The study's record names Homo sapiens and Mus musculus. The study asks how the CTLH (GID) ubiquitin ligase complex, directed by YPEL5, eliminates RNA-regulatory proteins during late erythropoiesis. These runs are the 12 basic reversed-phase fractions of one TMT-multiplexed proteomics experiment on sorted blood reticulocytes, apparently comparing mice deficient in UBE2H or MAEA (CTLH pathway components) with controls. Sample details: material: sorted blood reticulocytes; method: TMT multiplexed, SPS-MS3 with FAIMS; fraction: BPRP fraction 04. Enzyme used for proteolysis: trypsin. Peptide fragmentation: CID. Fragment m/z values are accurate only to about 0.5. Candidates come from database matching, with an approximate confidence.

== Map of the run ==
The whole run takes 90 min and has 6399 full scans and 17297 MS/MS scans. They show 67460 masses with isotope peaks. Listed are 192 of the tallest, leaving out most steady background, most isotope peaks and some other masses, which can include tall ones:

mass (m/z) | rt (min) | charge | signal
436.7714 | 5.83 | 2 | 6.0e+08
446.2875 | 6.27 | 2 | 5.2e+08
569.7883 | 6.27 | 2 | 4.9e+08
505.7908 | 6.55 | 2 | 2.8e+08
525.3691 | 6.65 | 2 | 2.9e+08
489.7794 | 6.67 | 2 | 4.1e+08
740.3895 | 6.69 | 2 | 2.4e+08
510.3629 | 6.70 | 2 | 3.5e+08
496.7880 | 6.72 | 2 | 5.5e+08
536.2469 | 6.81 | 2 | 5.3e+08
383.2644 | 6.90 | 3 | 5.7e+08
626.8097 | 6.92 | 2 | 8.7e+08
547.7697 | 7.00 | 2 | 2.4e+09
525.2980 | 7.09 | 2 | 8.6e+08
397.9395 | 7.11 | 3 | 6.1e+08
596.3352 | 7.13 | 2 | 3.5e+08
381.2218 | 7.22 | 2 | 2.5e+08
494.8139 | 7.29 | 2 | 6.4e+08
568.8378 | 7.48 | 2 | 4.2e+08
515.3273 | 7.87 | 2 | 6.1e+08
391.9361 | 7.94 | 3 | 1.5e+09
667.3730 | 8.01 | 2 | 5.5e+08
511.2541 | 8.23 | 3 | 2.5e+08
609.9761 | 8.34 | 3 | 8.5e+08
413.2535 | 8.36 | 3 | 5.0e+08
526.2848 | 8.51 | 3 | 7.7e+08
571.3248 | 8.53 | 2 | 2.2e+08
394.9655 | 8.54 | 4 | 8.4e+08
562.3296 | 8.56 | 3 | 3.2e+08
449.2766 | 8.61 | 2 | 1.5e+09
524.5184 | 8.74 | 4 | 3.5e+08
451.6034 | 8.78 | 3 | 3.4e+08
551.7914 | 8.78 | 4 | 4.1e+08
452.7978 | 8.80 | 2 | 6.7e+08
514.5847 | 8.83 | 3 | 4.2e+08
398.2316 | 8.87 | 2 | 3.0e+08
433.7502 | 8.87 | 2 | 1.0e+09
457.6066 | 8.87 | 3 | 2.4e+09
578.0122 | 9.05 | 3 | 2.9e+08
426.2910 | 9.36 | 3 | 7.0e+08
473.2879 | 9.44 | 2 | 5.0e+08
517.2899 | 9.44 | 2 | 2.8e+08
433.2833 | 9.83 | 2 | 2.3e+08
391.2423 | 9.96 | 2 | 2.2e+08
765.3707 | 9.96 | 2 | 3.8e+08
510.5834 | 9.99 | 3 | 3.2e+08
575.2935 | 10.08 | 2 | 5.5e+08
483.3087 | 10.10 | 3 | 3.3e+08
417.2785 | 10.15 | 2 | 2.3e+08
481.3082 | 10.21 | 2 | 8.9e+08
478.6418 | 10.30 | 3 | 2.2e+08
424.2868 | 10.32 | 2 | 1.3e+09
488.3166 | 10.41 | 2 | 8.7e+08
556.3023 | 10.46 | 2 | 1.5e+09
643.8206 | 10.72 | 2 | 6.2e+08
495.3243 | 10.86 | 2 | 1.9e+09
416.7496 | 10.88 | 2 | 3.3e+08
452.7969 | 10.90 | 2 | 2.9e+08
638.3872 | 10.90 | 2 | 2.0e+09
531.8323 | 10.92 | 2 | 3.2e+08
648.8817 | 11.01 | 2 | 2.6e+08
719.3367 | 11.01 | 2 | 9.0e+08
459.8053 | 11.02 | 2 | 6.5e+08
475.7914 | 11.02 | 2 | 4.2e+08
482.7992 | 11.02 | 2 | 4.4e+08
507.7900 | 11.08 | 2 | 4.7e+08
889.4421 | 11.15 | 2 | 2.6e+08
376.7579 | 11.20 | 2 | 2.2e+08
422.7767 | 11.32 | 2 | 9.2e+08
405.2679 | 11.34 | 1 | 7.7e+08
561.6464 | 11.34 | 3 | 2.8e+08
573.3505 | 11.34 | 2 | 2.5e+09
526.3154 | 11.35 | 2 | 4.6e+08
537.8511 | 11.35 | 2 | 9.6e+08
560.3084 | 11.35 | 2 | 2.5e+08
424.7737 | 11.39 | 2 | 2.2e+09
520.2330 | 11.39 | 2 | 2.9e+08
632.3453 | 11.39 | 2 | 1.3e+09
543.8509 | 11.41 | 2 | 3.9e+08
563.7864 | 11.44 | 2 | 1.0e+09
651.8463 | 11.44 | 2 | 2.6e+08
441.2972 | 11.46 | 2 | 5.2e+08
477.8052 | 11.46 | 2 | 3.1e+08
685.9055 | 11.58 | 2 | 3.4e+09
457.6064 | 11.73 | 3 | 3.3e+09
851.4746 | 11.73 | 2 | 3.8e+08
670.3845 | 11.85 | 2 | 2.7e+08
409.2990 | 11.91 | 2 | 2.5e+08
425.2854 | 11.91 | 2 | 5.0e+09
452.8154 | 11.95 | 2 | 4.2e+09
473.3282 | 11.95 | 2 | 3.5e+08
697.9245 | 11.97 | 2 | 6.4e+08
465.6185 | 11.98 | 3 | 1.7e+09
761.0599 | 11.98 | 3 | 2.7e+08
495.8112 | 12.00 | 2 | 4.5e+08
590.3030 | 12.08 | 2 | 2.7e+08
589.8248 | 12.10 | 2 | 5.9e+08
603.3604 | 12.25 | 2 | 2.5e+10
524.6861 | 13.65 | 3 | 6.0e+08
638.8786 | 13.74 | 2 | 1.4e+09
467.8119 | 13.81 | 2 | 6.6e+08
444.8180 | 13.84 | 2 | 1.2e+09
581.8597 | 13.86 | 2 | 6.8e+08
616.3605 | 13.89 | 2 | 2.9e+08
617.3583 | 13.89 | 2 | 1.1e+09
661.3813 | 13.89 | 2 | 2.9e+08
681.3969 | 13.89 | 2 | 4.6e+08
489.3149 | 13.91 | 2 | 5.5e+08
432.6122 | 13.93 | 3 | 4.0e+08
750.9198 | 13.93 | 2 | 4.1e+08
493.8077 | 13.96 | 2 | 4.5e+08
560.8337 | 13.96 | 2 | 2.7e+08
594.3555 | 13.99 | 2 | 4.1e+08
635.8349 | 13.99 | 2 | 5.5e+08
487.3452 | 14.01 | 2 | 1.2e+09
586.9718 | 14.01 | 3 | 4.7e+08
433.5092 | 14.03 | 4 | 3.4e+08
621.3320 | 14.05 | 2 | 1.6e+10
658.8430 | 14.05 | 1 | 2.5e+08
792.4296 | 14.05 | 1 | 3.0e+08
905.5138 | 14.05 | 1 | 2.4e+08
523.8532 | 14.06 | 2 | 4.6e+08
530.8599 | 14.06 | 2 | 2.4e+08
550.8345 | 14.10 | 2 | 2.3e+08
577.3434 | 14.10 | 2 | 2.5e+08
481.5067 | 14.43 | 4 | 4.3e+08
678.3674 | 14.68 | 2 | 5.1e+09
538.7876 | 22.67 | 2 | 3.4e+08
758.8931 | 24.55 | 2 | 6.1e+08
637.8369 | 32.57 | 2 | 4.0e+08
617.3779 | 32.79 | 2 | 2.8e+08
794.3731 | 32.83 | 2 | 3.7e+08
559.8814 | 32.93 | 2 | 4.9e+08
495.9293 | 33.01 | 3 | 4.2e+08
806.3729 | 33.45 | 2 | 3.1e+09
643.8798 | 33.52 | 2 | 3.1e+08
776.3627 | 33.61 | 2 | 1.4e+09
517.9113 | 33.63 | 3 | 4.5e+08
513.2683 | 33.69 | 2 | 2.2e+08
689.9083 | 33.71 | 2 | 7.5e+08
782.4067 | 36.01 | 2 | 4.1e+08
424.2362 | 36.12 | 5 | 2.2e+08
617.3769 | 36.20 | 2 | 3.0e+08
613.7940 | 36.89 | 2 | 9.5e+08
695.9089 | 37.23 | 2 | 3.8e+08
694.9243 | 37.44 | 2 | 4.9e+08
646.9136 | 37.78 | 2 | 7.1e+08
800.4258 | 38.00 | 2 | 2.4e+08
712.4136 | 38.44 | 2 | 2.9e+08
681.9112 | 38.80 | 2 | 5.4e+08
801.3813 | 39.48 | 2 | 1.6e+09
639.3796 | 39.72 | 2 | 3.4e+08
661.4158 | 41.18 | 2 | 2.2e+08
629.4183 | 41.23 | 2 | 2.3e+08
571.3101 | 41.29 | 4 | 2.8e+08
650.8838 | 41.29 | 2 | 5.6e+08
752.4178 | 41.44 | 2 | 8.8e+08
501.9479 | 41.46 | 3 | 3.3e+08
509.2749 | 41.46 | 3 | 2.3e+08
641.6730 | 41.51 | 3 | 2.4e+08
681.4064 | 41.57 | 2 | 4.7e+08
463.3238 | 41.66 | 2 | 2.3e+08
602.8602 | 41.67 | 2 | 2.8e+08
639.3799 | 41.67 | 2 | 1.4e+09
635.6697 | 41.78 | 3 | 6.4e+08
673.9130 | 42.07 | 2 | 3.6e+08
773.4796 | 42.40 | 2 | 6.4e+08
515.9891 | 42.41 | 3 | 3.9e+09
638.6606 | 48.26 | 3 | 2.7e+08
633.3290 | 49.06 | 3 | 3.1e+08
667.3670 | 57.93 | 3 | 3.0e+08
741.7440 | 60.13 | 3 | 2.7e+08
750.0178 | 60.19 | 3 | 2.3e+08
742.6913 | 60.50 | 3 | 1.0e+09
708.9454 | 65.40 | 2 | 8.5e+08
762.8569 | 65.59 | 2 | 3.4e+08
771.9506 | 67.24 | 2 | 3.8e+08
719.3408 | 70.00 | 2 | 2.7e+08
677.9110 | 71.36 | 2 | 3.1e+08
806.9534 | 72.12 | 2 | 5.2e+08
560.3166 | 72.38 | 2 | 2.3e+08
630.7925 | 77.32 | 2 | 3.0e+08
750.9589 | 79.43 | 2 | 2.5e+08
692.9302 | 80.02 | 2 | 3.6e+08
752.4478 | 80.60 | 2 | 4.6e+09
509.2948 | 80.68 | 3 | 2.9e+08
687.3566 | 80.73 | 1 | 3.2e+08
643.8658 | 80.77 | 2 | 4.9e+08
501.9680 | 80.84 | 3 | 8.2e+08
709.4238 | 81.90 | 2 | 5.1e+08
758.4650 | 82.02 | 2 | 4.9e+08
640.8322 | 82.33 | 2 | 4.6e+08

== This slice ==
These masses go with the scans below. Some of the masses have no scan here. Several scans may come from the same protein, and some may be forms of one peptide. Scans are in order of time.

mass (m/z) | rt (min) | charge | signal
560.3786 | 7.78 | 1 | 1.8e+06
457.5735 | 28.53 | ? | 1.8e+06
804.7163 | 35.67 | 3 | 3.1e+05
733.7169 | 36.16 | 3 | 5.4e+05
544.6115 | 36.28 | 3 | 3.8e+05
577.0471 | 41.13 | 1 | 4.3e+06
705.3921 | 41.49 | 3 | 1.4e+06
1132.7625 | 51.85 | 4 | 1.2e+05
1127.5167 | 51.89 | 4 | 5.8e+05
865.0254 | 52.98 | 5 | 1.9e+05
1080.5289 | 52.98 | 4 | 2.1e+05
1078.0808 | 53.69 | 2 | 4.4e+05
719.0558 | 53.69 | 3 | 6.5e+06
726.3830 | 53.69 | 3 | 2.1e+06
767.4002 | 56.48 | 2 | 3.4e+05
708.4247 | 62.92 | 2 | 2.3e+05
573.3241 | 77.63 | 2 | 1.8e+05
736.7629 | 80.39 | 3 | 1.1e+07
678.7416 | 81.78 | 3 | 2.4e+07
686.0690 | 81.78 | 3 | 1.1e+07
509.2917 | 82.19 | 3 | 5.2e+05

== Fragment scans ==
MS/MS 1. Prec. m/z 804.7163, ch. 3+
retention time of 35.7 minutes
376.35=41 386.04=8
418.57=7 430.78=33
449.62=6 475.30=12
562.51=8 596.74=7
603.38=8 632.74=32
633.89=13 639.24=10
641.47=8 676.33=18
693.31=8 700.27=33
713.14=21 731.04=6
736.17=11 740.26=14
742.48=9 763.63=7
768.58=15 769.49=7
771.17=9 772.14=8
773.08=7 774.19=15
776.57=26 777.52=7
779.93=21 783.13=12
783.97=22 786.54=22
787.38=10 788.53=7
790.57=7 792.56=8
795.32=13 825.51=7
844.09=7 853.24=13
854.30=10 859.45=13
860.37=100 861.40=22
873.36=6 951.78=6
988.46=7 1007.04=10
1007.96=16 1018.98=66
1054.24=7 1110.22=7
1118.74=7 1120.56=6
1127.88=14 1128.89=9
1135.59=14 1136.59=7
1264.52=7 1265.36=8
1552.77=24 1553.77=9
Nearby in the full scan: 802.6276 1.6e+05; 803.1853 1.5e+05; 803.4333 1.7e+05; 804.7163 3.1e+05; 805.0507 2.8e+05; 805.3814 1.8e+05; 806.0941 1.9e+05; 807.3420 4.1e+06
Sequence: [TMT6plex]-C[Carbamidomethyl]PNVC[Carbamidomethyl]FQEC[Carbamidomethyl]QPC[Carbamidomethyl]QVK[TMT6plex]
How sure: 0.99
Also possible: n/a
Source protein: NFX1-type zinc finger-containing protein 1 (Znfx1, Q8R151)
Fragment assignments: 860.37 = b5 or y5, 1018.98 = b14++, 376.35 = y1, 700.27 = b4, 430.78 = y5++ or b5++, 632.74 = b8++, 1552.77 = y10 or b10, 713.14 = b9++, 1135.59 = b7, 475.30 = y2, 639.24 = y8++, 603.38 = y3, 988.46 = y6, 1136.59 = b7 13C, 1264.52 = b8, 825.51 = b11++, 763.63 = y4

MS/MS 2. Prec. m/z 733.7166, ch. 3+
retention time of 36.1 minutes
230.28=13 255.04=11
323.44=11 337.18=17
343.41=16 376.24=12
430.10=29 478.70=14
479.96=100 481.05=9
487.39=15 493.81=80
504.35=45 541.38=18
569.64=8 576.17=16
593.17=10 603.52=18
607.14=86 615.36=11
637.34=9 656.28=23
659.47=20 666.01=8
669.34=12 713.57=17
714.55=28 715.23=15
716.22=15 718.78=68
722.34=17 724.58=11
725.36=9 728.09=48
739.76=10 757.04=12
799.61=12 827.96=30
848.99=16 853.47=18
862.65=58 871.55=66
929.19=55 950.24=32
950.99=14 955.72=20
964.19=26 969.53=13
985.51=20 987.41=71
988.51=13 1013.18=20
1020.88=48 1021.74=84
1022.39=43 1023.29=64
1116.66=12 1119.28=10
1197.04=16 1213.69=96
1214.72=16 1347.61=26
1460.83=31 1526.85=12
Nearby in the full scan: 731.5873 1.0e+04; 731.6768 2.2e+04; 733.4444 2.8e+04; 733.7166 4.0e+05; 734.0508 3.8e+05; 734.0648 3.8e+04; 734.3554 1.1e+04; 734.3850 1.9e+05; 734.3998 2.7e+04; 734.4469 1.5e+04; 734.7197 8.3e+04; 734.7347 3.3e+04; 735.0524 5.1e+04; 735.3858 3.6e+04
Sequence: [TMT6plex]-LSSRPSEPETNLNSWPR
How sure: 0.99
Also possible: n/a
Source protein: Phosphatase and actin regulator 4 (Phactr4, Q501J7)
Fragment assignments: 1213.69 = y10, 607.14 = b9++ or y10++, 493.81 = b7++, 987.41 = y8, 871.55 = b14++, 862.65 = b14-H2O++, 929.19 = y16++, 728.09 = parent-H2O+++, 827.96 = b13++, 430.10 = b2, 714.55 = b11++, 659.47 = y5, 955.72 = b15-H2O++, 1013.18 = b16++, 337.18 = b4++, 1214.72 = y10 13C, 343.41 = b1, 715.23 = y12++, 988.51 = y8 13C, 969.53 = b7-NH3 or y8-H2O, 1116.66 = y9, 1526.85 = y13

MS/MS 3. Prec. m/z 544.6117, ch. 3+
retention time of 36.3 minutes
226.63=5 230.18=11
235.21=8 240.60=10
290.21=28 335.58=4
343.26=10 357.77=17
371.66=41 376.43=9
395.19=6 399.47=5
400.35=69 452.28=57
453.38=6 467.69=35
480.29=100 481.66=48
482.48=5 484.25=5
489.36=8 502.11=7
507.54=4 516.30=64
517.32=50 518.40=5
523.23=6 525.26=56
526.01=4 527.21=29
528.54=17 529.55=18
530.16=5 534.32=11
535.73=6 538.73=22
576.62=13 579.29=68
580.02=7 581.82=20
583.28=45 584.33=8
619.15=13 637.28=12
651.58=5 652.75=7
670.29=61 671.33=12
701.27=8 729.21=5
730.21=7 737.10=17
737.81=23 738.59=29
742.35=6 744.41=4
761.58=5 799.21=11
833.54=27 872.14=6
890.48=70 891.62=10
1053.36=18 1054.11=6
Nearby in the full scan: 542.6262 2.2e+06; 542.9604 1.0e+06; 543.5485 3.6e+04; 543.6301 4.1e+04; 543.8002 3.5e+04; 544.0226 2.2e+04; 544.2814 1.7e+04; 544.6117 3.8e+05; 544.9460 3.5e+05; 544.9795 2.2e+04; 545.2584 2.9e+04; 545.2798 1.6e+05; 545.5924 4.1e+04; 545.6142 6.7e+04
Sequence: [TMT6plex]-IHVYGYSMGYGR
How sure: 0.99
Also possible: n/a
Source protein: 14 kDa phosphohistidine phosphatase (Phpt1, Q9DAK9)
Fragment assignments: 480.29 = b2, 890.48 = y8, 400.35 = b5++, 579.29 = b3, 516.30 = b7-H2O++, 670.29 = y6, 452.28 = y4 or a2, 525.26 = b7++, 481.66 = b6++, 583.28 = y5, 371.66 = b4++, 527.21 = y9++, 290.21 = b3++, 833.54 = y7, 538.73 = parent-H2O+++, 581.82 = b8-H2O++, 1053.36 = y9, 576.62 = y10++, 619.15 = b9++, 671.33 = y6 13C, 891.62 = y8 13C, 240.60 = b2++, 343.26 = b1, 701.27 = b10++, 584.33 = y5 13C, 395.19 = y3, 742.35 = b4, 226.63 = y4++, 335.58 = y6++

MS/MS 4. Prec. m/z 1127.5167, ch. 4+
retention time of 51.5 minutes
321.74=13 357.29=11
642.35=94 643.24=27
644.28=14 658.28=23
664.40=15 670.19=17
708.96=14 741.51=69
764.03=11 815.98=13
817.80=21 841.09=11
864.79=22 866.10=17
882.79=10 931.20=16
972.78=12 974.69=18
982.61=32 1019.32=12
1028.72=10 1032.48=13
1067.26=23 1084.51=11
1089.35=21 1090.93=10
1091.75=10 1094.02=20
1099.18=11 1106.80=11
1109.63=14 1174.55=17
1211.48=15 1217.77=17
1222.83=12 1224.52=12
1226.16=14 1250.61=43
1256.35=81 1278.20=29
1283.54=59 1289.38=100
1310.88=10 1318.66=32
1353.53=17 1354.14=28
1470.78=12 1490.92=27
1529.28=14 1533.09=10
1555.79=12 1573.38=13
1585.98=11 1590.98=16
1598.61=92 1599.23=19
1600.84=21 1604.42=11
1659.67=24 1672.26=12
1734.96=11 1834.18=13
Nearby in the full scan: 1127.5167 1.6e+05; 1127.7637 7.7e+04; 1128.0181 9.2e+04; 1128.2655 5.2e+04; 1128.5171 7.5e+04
Sequence: [TMT6plex]-GQDQNFHGDSTESNITN[Deamidated]GDC[Carbamidomethyl]VEADGTSEPSSSLVVPEQLR
How sure: 0.40
Also possible: [TMT6plex]-GQDQNFHGDSTESNITNGDC[Carbamidomethyl]VEADGTSEPSSSLVVPEQLR with an M+1 precursor 0.30; [TMT6plex]-GQDQNFHGDSTESN[Deamidated]ITNGDC[Carbamidomethyl]VEADGTSEPSSSLVVPEQLR 0.10; [TMT6plex]-GQDQN[Deamidated]FHGDSTESNITNGDC[Carbamidomethyl]VEADGTSEPSSSLVVPEQLR 0.05
Source protein: F-box only protein 30 (Fbxo30, Q8BJL1)
Fragment assignments under the best match: 642.35 = y5, 1598.61 = b28++, 741.51 = y6, 1318.66 = b22++, 1354.14 = b23++, 1490.92 = b26++, 643.24 = y5 13C, 658.28 = b4 or b10++, 1067.26 = b18++, 1211.48 = b9-NH3, 1109.63 = y10-H2O, 708.96 = b11++, 1834.18 = b33++, 321.74 = y5++

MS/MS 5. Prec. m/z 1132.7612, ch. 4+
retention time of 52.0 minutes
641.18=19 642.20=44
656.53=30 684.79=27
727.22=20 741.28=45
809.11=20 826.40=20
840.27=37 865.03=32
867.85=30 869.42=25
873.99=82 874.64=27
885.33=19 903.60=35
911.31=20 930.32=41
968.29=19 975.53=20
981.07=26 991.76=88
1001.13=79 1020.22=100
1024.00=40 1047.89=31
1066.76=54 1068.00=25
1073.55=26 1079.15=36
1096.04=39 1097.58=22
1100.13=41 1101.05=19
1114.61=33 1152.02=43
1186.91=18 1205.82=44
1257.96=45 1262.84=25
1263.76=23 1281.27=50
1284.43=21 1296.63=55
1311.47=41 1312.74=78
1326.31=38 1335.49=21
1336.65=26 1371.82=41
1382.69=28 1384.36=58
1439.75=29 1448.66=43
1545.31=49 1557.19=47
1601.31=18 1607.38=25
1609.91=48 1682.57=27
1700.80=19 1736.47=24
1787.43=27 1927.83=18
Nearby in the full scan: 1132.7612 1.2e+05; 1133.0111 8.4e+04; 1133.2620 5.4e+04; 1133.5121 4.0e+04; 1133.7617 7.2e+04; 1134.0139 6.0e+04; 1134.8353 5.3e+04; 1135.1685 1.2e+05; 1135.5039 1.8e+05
Sequence: [TMT6plex]-GQDQNFHGDSTESNITNGDC[Carbamidomethyl]VEADGTSEPSSSLVVPEQLR with a sodium ion in place of a proton (+21.982 Da) (unlocalised)
How sure: 0.40
Also possible: n/a
Source protein: F-box only protein 30 (Fbxo30, Q8BJL1), if the peptide is right
Fragment assignments: 873.99 = b14++, 1545.31 = b12, 1557.19 = y29++, 741.28 = y6, 642.20 = y5, 1448.66 = y27++, 1371.82 = y38+++, 930.32 = b15++, 1311.47 = y12, 840.27 = y7, 656.53 = y12++, 1382.69 = y26-H2O++, 981.07 = b16++, 1607.38 = y30++, 1736.47 = y33++, 1335.49 = y25++, 1284.43 = y24++, 641.18 = b4-NH3

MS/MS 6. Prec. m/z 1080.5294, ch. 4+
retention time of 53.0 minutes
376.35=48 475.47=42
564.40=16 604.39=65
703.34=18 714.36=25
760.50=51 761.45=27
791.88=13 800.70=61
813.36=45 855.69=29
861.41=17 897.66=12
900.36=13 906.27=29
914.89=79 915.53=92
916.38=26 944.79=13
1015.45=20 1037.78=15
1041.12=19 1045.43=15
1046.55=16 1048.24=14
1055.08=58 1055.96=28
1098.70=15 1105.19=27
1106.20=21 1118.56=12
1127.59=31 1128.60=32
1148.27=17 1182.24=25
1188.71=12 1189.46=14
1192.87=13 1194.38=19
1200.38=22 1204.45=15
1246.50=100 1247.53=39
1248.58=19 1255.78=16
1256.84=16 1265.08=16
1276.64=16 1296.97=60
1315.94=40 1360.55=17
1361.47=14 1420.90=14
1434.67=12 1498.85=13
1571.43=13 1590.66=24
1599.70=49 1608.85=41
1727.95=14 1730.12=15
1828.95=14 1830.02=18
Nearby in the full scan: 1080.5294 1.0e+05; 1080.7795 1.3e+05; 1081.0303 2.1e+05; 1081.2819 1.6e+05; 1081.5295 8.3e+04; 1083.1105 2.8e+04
Sequence: [TMT6plex]-VQGEAVSNIQENTQTPTVQEESEEEEVDETGVEVK[TMT6plex]
How sure: 0.99
Also possible: n/a
Source protein: Nascent polypeptide-associated complex subunit alpha (Naca, Q60817)
Fragment assignments: 1246.50 = y20++, 914.89 = b15++, 604.39 = y3, 1296.97 = y21++, 760.50 = y5, 1599.70 = b13, 376.35 = y1, 813.36 = b6, 475.47 = y2, 1127.59 = b9 or b19++, 761.45 = y5 13C, 714.36 = b5, 703.34 = y4, 1830.02 = y31-H2O++, 861.41 = y6, 1360.55 = y22++, 1255.78 = b10, 564.40 = b9++, 1204.45 = y9, 1730.12 = b29++, 1727.95 = b14, 1828.95 = b15, 900.36 = b7, 1498.85 = b12, 1118.56 = b19-H2O++, 1188.71 = y19-H2O++

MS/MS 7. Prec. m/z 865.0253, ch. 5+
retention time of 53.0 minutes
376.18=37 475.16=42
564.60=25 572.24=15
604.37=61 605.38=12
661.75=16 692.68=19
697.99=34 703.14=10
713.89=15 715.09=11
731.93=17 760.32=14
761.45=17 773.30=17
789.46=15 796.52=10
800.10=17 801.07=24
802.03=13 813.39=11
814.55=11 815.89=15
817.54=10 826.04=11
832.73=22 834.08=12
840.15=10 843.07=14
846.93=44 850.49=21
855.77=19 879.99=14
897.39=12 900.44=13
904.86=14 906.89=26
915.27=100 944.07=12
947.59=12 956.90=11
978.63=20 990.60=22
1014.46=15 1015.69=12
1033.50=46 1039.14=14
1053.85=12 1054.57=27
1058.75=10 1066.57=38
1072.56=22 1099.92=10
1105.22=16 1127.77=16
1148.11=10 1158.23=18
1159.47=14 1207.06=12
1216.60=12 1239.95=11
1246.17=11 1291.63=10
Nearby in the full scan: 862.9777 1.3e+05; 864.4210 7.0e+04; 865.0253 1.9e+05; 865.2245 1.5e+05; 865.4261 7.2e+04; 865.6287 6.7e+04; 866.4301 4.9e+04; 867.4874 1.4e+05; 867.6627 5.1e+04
Sequence: [TMT6plex]-VQGEAVSNIQENTQTPTVQEESEEEEVDETGVEVK[TMT6plex] with an M+2 precursor
How sure: 0.85
Also possible: n/a
Source protein: Nascent polypeptide-associated complex subunit alpha (Naca, Q60817)
Fragment assignments: 604.37 = y3, 1033.50 = y16++, 475.16 = y2, 376.18 = y1, 990.60 = y7, 1127.77 = b19++ or b9, 1014.46 = b8, 760.32 = y5, 900.44 = b7, 605.38 = y3 13C, 813.39 = b6, 1246.17 = y20++, 796.52 = y12++ or b6-NH3

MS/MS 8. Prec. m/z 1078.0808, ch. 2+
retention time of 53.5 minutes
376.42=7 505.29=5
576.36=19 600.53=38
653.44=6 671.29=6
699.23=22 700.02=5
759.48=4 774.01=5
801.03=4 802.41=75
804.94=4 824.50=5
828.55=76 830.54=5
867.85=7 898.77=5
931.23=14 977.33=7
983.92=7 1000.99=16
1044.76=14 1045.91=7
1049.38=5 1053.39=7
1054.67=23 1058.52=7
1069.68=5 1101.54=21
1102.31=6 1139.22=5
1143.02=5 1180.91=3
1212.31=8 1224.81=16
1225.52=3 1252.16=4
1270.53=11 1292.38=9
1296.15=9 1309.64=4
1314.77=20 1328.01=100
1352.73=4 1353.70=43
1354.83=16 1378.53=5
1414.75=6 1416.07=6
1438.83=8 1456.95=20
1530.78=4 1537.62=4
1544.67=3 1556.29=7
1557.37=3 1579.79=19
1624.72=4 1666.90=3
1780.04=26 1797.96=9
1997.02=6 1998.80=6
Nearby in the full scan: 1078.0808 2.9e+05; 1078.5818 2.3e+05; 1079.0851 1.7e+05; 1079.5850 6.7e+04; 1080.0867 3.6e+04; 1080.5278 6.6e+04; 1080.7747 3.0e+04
Sequence: [TMT6plex]-QLEVEPEGLEPEAEK[TMT6plex]
How sure: 0.99
Also possible: n/a
Source protein: Lon protease homolog, mitochondrial (Lonp1, Q8CGK3)
Fragment assignments: 1328.01 = y10, 828.55 = b5, 802.41 = y5, 1353.70 = b10, 600.53 = b3, 1780.04 = b14, 1054.67 = b7, 699.23 = b4, 1101.54 = y8, 1456.95 = y11, 576.36 = y3, 1579.79 = b12, 1354.83 = b10 13C, 1224.81 = b9, 931.23 = y6, 1044.76 = y7, 1797.96 = y14, 1438.83 = y11-H2O, 376.42 = y1, 1045.91 = y7 13C, 505.29 = y2, 1309.64 = y10-H2O, 1666.90 = y13-H2O

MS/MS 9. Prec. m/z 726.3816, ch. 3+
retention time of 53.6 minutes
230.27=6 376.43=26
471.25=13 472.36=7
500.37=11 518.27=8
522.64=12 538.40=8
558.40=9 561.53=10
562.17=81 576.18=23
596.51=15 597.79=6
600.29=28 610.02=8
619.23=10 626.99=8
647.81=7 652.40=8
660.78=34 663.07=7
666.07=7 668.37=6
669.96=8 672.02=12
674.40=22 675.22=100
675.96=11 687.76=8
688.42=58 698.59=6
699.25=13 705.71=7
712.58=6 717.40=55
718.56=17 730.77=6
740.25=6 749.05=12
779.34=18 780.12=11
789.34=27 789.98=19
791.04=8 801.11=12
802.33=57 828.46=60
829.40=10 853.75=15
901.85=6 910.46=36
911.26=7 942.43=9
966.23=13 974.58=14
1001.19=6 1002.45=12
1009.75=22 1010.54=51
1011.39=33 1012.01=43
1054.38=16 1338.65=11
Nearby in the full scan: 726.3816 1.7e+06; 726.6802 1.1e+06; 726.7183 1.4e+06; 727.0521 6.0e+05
Compared with scan 8, this peptide measures about 21.98 Da heavier. Shared peaks include that scan's b3, b4, b5, b7, y1, y3 and y5.
Sequence: [TMT6plex]-QLEVEPEGLEPEAEK[TMT6plex] plus a sodium ion in place of a proton (+21.982 Da), site not determined
How sure: 0.90
Also possible: n/a
Source protein: Lon protease homolog, mitochondrial (Lonp1, Q8CGK3)
Fragment assignments: 675.22 = y10++, 562.17 = y8++, 828.46 = b5, 688.42 = b10++, 802.33 = y5, 910.46 = y14++, 600.29 = b3, 789.34 = y12++, 376.43 = y1, 576.18 = y3, 1054.38 = b7, 853.75 = y13++, 471.25 = b2, 699.25 = b4, 829.40 = b5 13C, 626.99 = y9++, 730.77 = y11-H2O++, 740.25 = y11++

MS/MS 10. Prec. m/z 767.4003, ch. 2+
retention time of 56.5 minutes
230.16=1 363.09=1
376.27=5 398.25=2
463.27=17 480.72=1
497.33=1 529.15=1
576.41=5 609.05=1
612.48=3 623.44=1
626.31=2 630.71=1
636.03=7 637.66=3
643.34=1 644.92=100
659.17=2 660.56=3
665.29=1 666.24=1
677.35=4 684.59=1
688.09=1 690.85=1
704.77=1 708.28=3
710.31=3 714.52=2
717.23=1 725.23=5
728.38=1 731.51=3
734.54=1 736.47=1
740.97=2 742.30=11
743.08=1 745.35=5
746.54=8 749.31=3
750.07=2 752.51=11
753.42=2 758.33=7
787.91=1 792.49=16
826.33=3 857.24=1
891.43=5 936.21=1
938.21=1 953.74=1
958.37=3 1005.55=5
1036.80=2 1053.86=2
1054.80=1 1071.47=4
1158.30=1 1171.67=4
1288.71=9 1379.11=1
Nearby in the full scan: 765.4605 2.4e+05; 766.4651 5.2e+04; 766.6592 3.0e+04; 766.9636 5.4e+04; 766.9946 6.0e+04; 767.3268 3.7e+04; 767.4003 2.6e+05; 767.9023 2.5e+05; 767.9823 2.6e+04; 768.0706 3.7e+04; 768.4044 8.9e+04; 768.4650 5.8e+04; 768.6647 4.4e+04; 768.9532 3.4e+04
Sequence: NMPWNVDTLSK[TMT6plex]
How sure: 0.99
Also possible: n/a
Source protein: Hsp90 co-chaperone Cdc37 (Cdc37, Q61081)
Fragment assignments: 644.92 = y9++, 463.27 = y2, 792.49 = y5, 742.30 = b6, 1288.71 = y9, 758.33 = parent-H2O++, 376.27 = y1, 891.43 = y6, 576.41 = y3, 725.23 = b6-NH3, 1005.55 = y7, 1071.47 = b9, 677.35 = y4, 958.37 = b8, 710.31 = y10++, 626.31 = b5-NH3

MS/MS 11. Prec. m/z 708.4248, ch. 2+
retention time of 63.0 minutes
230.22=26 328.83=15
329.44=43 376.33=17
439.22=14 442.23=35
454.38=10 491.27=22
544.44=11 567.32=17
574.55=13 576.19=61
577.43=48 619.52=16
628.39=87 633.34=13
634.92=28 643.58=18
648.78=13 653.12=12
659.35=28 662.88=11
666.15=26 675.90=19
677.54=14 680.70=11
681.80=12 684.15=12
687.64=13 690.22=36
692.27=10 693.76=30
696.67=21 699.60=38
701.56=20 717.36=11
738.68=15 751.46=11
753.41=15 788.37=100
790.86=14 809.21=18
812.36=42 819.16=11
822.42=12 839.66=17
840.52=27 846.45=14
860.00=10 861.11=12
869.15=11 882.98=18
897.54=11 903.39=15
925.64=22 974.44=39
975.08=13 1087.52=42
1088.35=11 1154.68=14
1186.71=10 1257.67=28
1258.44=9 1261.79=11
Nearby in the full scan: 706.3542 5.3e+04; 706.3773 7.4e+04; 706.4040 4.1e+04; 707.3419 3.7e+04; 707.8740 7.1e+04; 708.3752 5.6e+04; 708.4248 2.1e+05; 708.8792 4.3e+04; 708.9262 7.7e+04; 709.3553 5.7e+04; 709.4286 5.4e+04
Sequence: [TMT6plex]-VLADALLTQSR
How sure: 0.99
Also possible: n/a
Source protein: tRNA (guanosine(18)-2'-O)-methyltransferase TARBP1 (Tarbp1, E9Q368)
Fragment assignments: 788.37 = y7, 628.39 = b4, 329.44 = b1, 812.36 = b6, 1087.52 = y10, 974.44 = y9, 699.60 = parent-H2O++, 442.23 = b2, 491.27 = y4, 925.64 = b7, 903.39 = y8, 1154.68 = b9, 717.36 = y6, 544.44 = y10++, 1088.35 = y10 13C

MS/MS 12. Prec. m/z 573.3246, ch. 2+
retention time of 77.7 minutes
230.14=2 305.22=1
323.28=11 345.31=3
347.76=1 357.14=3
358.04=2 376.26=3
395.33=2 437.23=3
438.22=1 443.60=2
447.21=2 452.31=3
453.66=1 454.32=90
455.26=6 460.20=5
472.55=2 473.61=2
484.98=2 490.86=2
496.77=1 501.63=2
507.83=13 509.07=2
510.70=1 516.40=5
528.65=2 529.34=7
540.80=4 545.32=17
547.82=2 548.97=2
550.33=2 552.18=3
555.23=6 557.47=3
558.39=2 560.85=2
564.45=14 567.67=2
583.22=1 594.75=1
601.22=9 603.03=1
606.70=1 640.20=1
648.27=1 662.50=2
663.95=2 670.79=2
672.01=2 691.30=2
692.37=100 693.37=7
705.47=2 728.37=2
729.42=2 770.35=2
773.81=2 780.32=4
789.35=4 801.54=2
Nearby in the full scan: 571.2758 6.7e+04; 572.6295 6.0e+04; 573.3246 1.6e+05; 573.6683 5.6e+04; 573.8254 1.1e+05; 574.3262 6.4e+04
Sequence: [TMT6plex]-DSIFPPQI
How sure: 0.95
Also possible: n/a
Source protein: Immunity-related GTPase family M protein 1 (Irgm1, Q60766)
Fragment assignments: 692.37 = b4, 454.32 = y4, 545.32 = b3, 564.45 = parent-H2O++, 601.22 = y5, 693.37 = b4 13C, 455.26 = y4 13C, 789.35 = b5, 357.14 = y3, 345.31 = b1, 437.23 = y4-NH3

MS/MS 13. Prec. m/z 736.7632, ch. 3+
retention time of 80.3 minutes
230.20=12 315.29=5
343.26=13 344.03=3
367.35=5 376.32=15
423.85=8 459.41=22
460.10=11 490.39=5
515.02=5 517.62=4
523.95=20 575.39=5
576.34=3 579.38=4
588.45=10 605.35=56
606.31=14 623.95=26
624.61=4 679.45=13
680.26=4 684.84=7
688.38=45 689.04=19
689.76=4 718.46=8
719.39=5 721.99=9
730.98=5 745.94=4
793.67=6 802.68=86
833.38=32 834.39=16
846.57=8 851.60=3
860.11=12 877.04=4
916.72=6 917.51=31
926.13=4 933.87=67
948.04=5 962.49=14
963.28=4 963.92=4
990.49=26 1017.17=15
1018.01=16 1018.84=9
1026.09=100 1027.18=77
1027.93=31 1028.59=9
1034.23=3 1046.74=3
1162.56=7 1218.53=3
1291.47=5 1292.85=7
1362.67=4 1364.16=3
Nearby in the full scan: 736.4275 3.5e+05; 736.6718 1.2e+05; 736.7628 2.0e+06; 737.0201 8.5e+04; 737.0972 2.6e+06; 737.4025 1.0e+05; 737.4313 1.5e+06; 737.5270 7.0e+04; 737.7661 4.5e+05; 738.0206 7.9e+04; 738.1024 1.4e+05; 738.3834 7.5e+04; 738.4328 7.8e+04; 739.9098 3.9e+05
Sequence: no peptide assigned

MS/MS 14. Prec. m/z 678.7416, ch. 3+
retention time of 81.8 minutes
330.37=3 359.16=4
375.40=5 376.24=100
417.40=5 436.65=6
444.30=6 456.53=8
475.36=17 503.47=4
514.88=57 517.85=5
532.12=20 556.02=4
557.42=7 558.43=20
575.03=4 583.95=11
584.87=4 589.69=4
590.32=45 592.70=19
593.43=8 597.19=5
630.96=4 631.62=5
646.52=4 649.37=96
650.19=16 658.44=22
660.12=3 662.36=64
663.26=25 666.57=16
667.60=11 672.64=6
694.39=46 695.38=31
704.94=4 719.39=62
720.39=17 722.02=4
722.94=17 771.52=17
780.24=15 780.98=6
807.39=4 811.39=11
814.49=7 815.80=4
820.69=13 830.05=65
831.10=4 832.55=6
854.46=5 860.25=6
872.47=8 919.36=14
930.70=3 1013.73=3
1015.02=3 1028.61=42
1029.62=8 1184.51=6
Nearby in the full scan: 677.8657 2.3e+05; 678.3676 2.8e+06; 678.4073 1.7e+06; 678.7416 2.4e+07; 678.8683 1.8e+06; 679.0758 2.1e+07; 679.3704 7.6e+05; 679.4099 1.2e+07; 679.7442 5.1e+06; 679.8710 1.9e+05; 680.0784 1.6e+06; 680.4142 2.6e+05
Sequence: [TMT6plex]-TILTLTGVSSLEDVK[TMT6plex]
How sure: 0.99
Also possible: n/a
Source protein: Glycerol-3-phosphate phosphatase (Pgp, Q8CHP8)
Fragment assignments: 376.24 = y1, 649.37 = b11-H2O++, 830.05 = b14++, 719.39 = y4, 514.88 = b8++, 590.32 = y3, 1028.61 = b8, 658.44 = b4, 558.43 = b9++, 771.52 = b5, 722.94 = b12++, 475.36 = y2, 720.39 = y4 13C, 780.24 = b13++, 919.36 = y6, 872.47 = b6, 1029.62 = b8 13C, 557.42 = b3, 814.49 = y5-H2O, 832.55 = y5, 444.30 = b2, 854.46 = b6-H2O

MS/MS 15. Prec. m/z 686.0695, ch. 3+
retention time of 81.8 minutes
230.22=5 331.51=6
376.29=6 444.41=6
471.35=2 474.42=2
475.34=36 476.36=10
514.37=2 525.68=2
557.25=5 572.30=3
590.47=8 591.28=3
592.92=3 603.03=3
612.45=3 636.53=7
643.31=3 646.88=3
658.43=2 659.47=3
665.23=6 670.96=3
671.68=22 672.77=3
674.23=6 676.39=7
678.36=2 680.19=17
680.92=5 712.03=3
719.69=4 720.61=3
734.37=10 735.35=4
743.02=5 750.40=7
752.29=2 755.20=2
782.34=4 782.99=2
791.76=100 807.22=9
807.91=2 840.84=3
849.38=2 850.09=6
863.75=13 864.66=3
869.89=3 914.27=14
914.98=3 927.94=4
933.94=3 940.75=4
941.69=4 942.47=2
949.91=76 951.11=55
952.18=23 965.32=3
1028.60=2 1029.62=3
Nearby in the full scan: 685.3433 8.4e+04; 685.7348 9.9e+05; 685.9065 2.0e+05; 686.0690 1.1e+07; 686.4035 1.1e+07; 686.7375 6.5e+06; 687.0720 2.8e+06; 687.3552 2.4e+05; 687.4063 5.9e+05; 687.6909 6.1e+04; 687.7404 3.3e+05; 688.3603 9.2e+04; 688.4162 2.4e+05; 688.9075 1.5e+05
Against scan 14, this peptide measures about 21.98 Da heavier. Recurring here: that scan's b2, y1, y2 and y3. Shifted by that mass, divided by the ion's charge: scan 14's b12++ to 734.37, y6 to 941.69.
Sequence: [TMT6plex]-TILTLTGVSSLEDVK[TMT6plex] with a sodium ion in place of a proton (+21.982 Da); the site is not settled
How sure: 0.90
Also possible: n/a
Source protein: Glycerol-3-phosphate phosphatase (Pgp, Q8CHP8)
Fragment assignments: 791.76 = b13++, 475.34 = y2, 680.19 = parent-H2O+++, 863.75 = y14++, 734.37 = b12++, 476.36 = y2 13C, 807.22 = y13++, 590.47 = y3, 376.29 = y1, 444.41 = b2, 941.69 = y6, 591.28 = y3 13C

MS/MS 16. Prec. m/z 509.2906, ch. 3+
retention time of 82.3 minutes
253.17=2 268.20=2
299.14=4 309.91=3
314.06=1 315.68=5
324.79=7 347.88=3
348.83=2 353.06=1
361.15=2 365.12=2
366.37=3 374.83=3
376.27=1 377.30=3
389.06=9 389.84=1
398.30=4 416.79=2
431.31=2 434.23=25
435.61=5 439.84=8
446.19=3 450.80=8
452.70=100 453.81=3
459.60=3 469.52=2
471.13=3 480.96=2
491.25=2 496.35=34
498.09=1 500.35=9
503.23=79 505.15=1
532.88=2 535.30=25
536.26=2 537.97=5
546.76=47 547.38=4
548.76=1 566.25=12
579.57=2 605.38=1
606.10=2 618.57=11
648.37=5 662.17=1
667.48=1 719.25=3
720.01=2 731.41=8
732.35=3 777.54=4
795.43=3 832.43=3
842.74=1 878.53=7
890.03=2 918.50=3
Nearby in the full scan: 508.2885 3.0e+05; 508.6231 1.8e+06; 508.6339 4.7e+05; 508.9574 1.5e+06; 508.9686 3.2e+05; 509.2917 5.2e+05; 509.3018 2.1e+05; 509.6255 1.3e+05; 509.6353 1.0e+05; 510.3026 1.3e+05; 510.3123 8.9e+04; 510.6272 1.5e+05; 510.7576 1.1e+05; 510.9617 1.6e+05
Sequence: [TMT6plex]-QFLLFLTGSDR
How sure: 0.99
Also possible: n/a
Source protein: Probable E3 ubiquitin-protein ligase HERC4 (Herc4, Q6PAV2)
Fragment assignments: 503.23 = parent-H2O+++, 546.76 = b7++, 496.35 = b6++, 535.30 = y5, 434.23 = y4, 566.25 = b8-H2O++, 618.57 = b3 or b9++, 439.84 = b5++, 731.41 = b4, 324.79 = y6++, 878.53 = b5, 648.37 = y6, 398.30 = y7++, 377.30 = y3, 732.35 = b4 13C, 795.43 = y7, 536.26 = y5 13C

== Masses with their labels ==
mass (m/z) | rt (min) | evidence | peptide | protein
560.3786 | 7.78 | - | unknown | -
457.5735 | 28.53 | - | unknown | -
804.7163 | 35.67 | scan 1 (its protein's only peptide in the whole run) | [TMT6plex]-C[Carbamidomethyl]PNVC[Carbamidomethyl]FQEC[Carbamidomethyl]QPC[Carbamidomethyl]QVK[TMT6plex] | Znfx1 (rests on one peptide)
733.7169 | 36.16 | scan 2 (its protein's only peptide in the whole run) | [TMT6plex]-LSSRPSEPETNLNSWPR | Phactr4 (rests on one peptide)
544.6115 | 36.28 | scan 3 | [TMT6plex]-IHVYGYSMGYGR | Phpt1
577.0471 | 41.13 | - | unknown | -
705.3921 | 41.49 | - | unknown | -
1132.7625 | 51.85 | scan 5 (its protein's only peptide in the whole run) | [TMT6plex]-GQDQNFHGDSTESNITNGDC[Carbamidomethyl]VEADGTSEPSSSLVVPEQLR with a sodium ion in place of a proton (+21.982 Da); the site is not settled (only a guess) | Fbxo30, if the peptide is right (rests on one peptide)
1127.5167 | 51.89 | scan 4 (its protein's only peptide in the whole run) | [TMT6plex]-GQDQNFHGDSTESNITN[Deamidated]GDC[Carbamidomethyl]VEADGTSEPSSSLVVPEQLR (modification uncertain) | Fbxo30 (rests on one peptide)
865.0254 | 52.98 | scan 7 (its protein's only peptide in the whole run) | [TMT6plex]-VQGEAVSNIQENTQTPTVQEESEEEEVDETGVEVK[TMT6plex] with an M+2 precursor | Naca (rests on one peptide)
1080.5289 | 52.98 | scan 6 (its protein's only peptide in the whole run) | [TMT6plex]-VQGEAVSNIQENTQTPTVQEESEEEEVDETGVEVK[TMT6plex] | Naca (rests on one peptide)
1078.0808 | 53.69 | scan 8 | [TMT6plex]-QLEVEPEGLEPEAEK[TMT6plex] | Lonp1
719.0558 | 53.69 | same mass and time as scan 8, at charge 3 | [TMT6plex]-QLEVEPEGLEPEAEK[TMT6plex] | Lonp1
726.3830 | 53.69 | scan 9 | [TMT6plex]-QLEVEPEGLEPEAEK[TMT6plex], carrying a sodium ion in place of a proton (+21.982 Da) at an undetermined site | Lonp1
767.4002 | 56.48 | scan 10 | NMPWNVDTLSK[TMT6plex] | Cdc37
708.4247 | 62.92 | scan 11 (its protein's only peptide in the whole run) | [TMT6plex]-VLADALLTQSR | Tarbp1 (rests on one peptide)
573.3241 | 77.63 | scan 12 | [TMT6plex]-DSIFPPQI | Irgm1
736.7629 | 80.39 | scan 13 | unknown | -
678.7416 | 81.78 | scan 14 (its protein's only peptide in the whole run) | [TMT6plex]-TILTLTGVSSLEDVK[TMT6plex] | Pgp (rests on one peptide)
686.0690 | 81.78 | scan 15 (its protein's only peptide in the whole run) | [TMT6plex]-TILTLTGVSSLEDVK[TMT6plex] with a sodium ion in place of a proton (+21.982 Da); the site is not settled | Pgp (rests on one peptide)
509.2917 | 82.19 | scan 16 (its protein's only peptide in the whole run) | [TMT6plex]-QFLLFLTGSDR | Herc4 (rests on one peptide)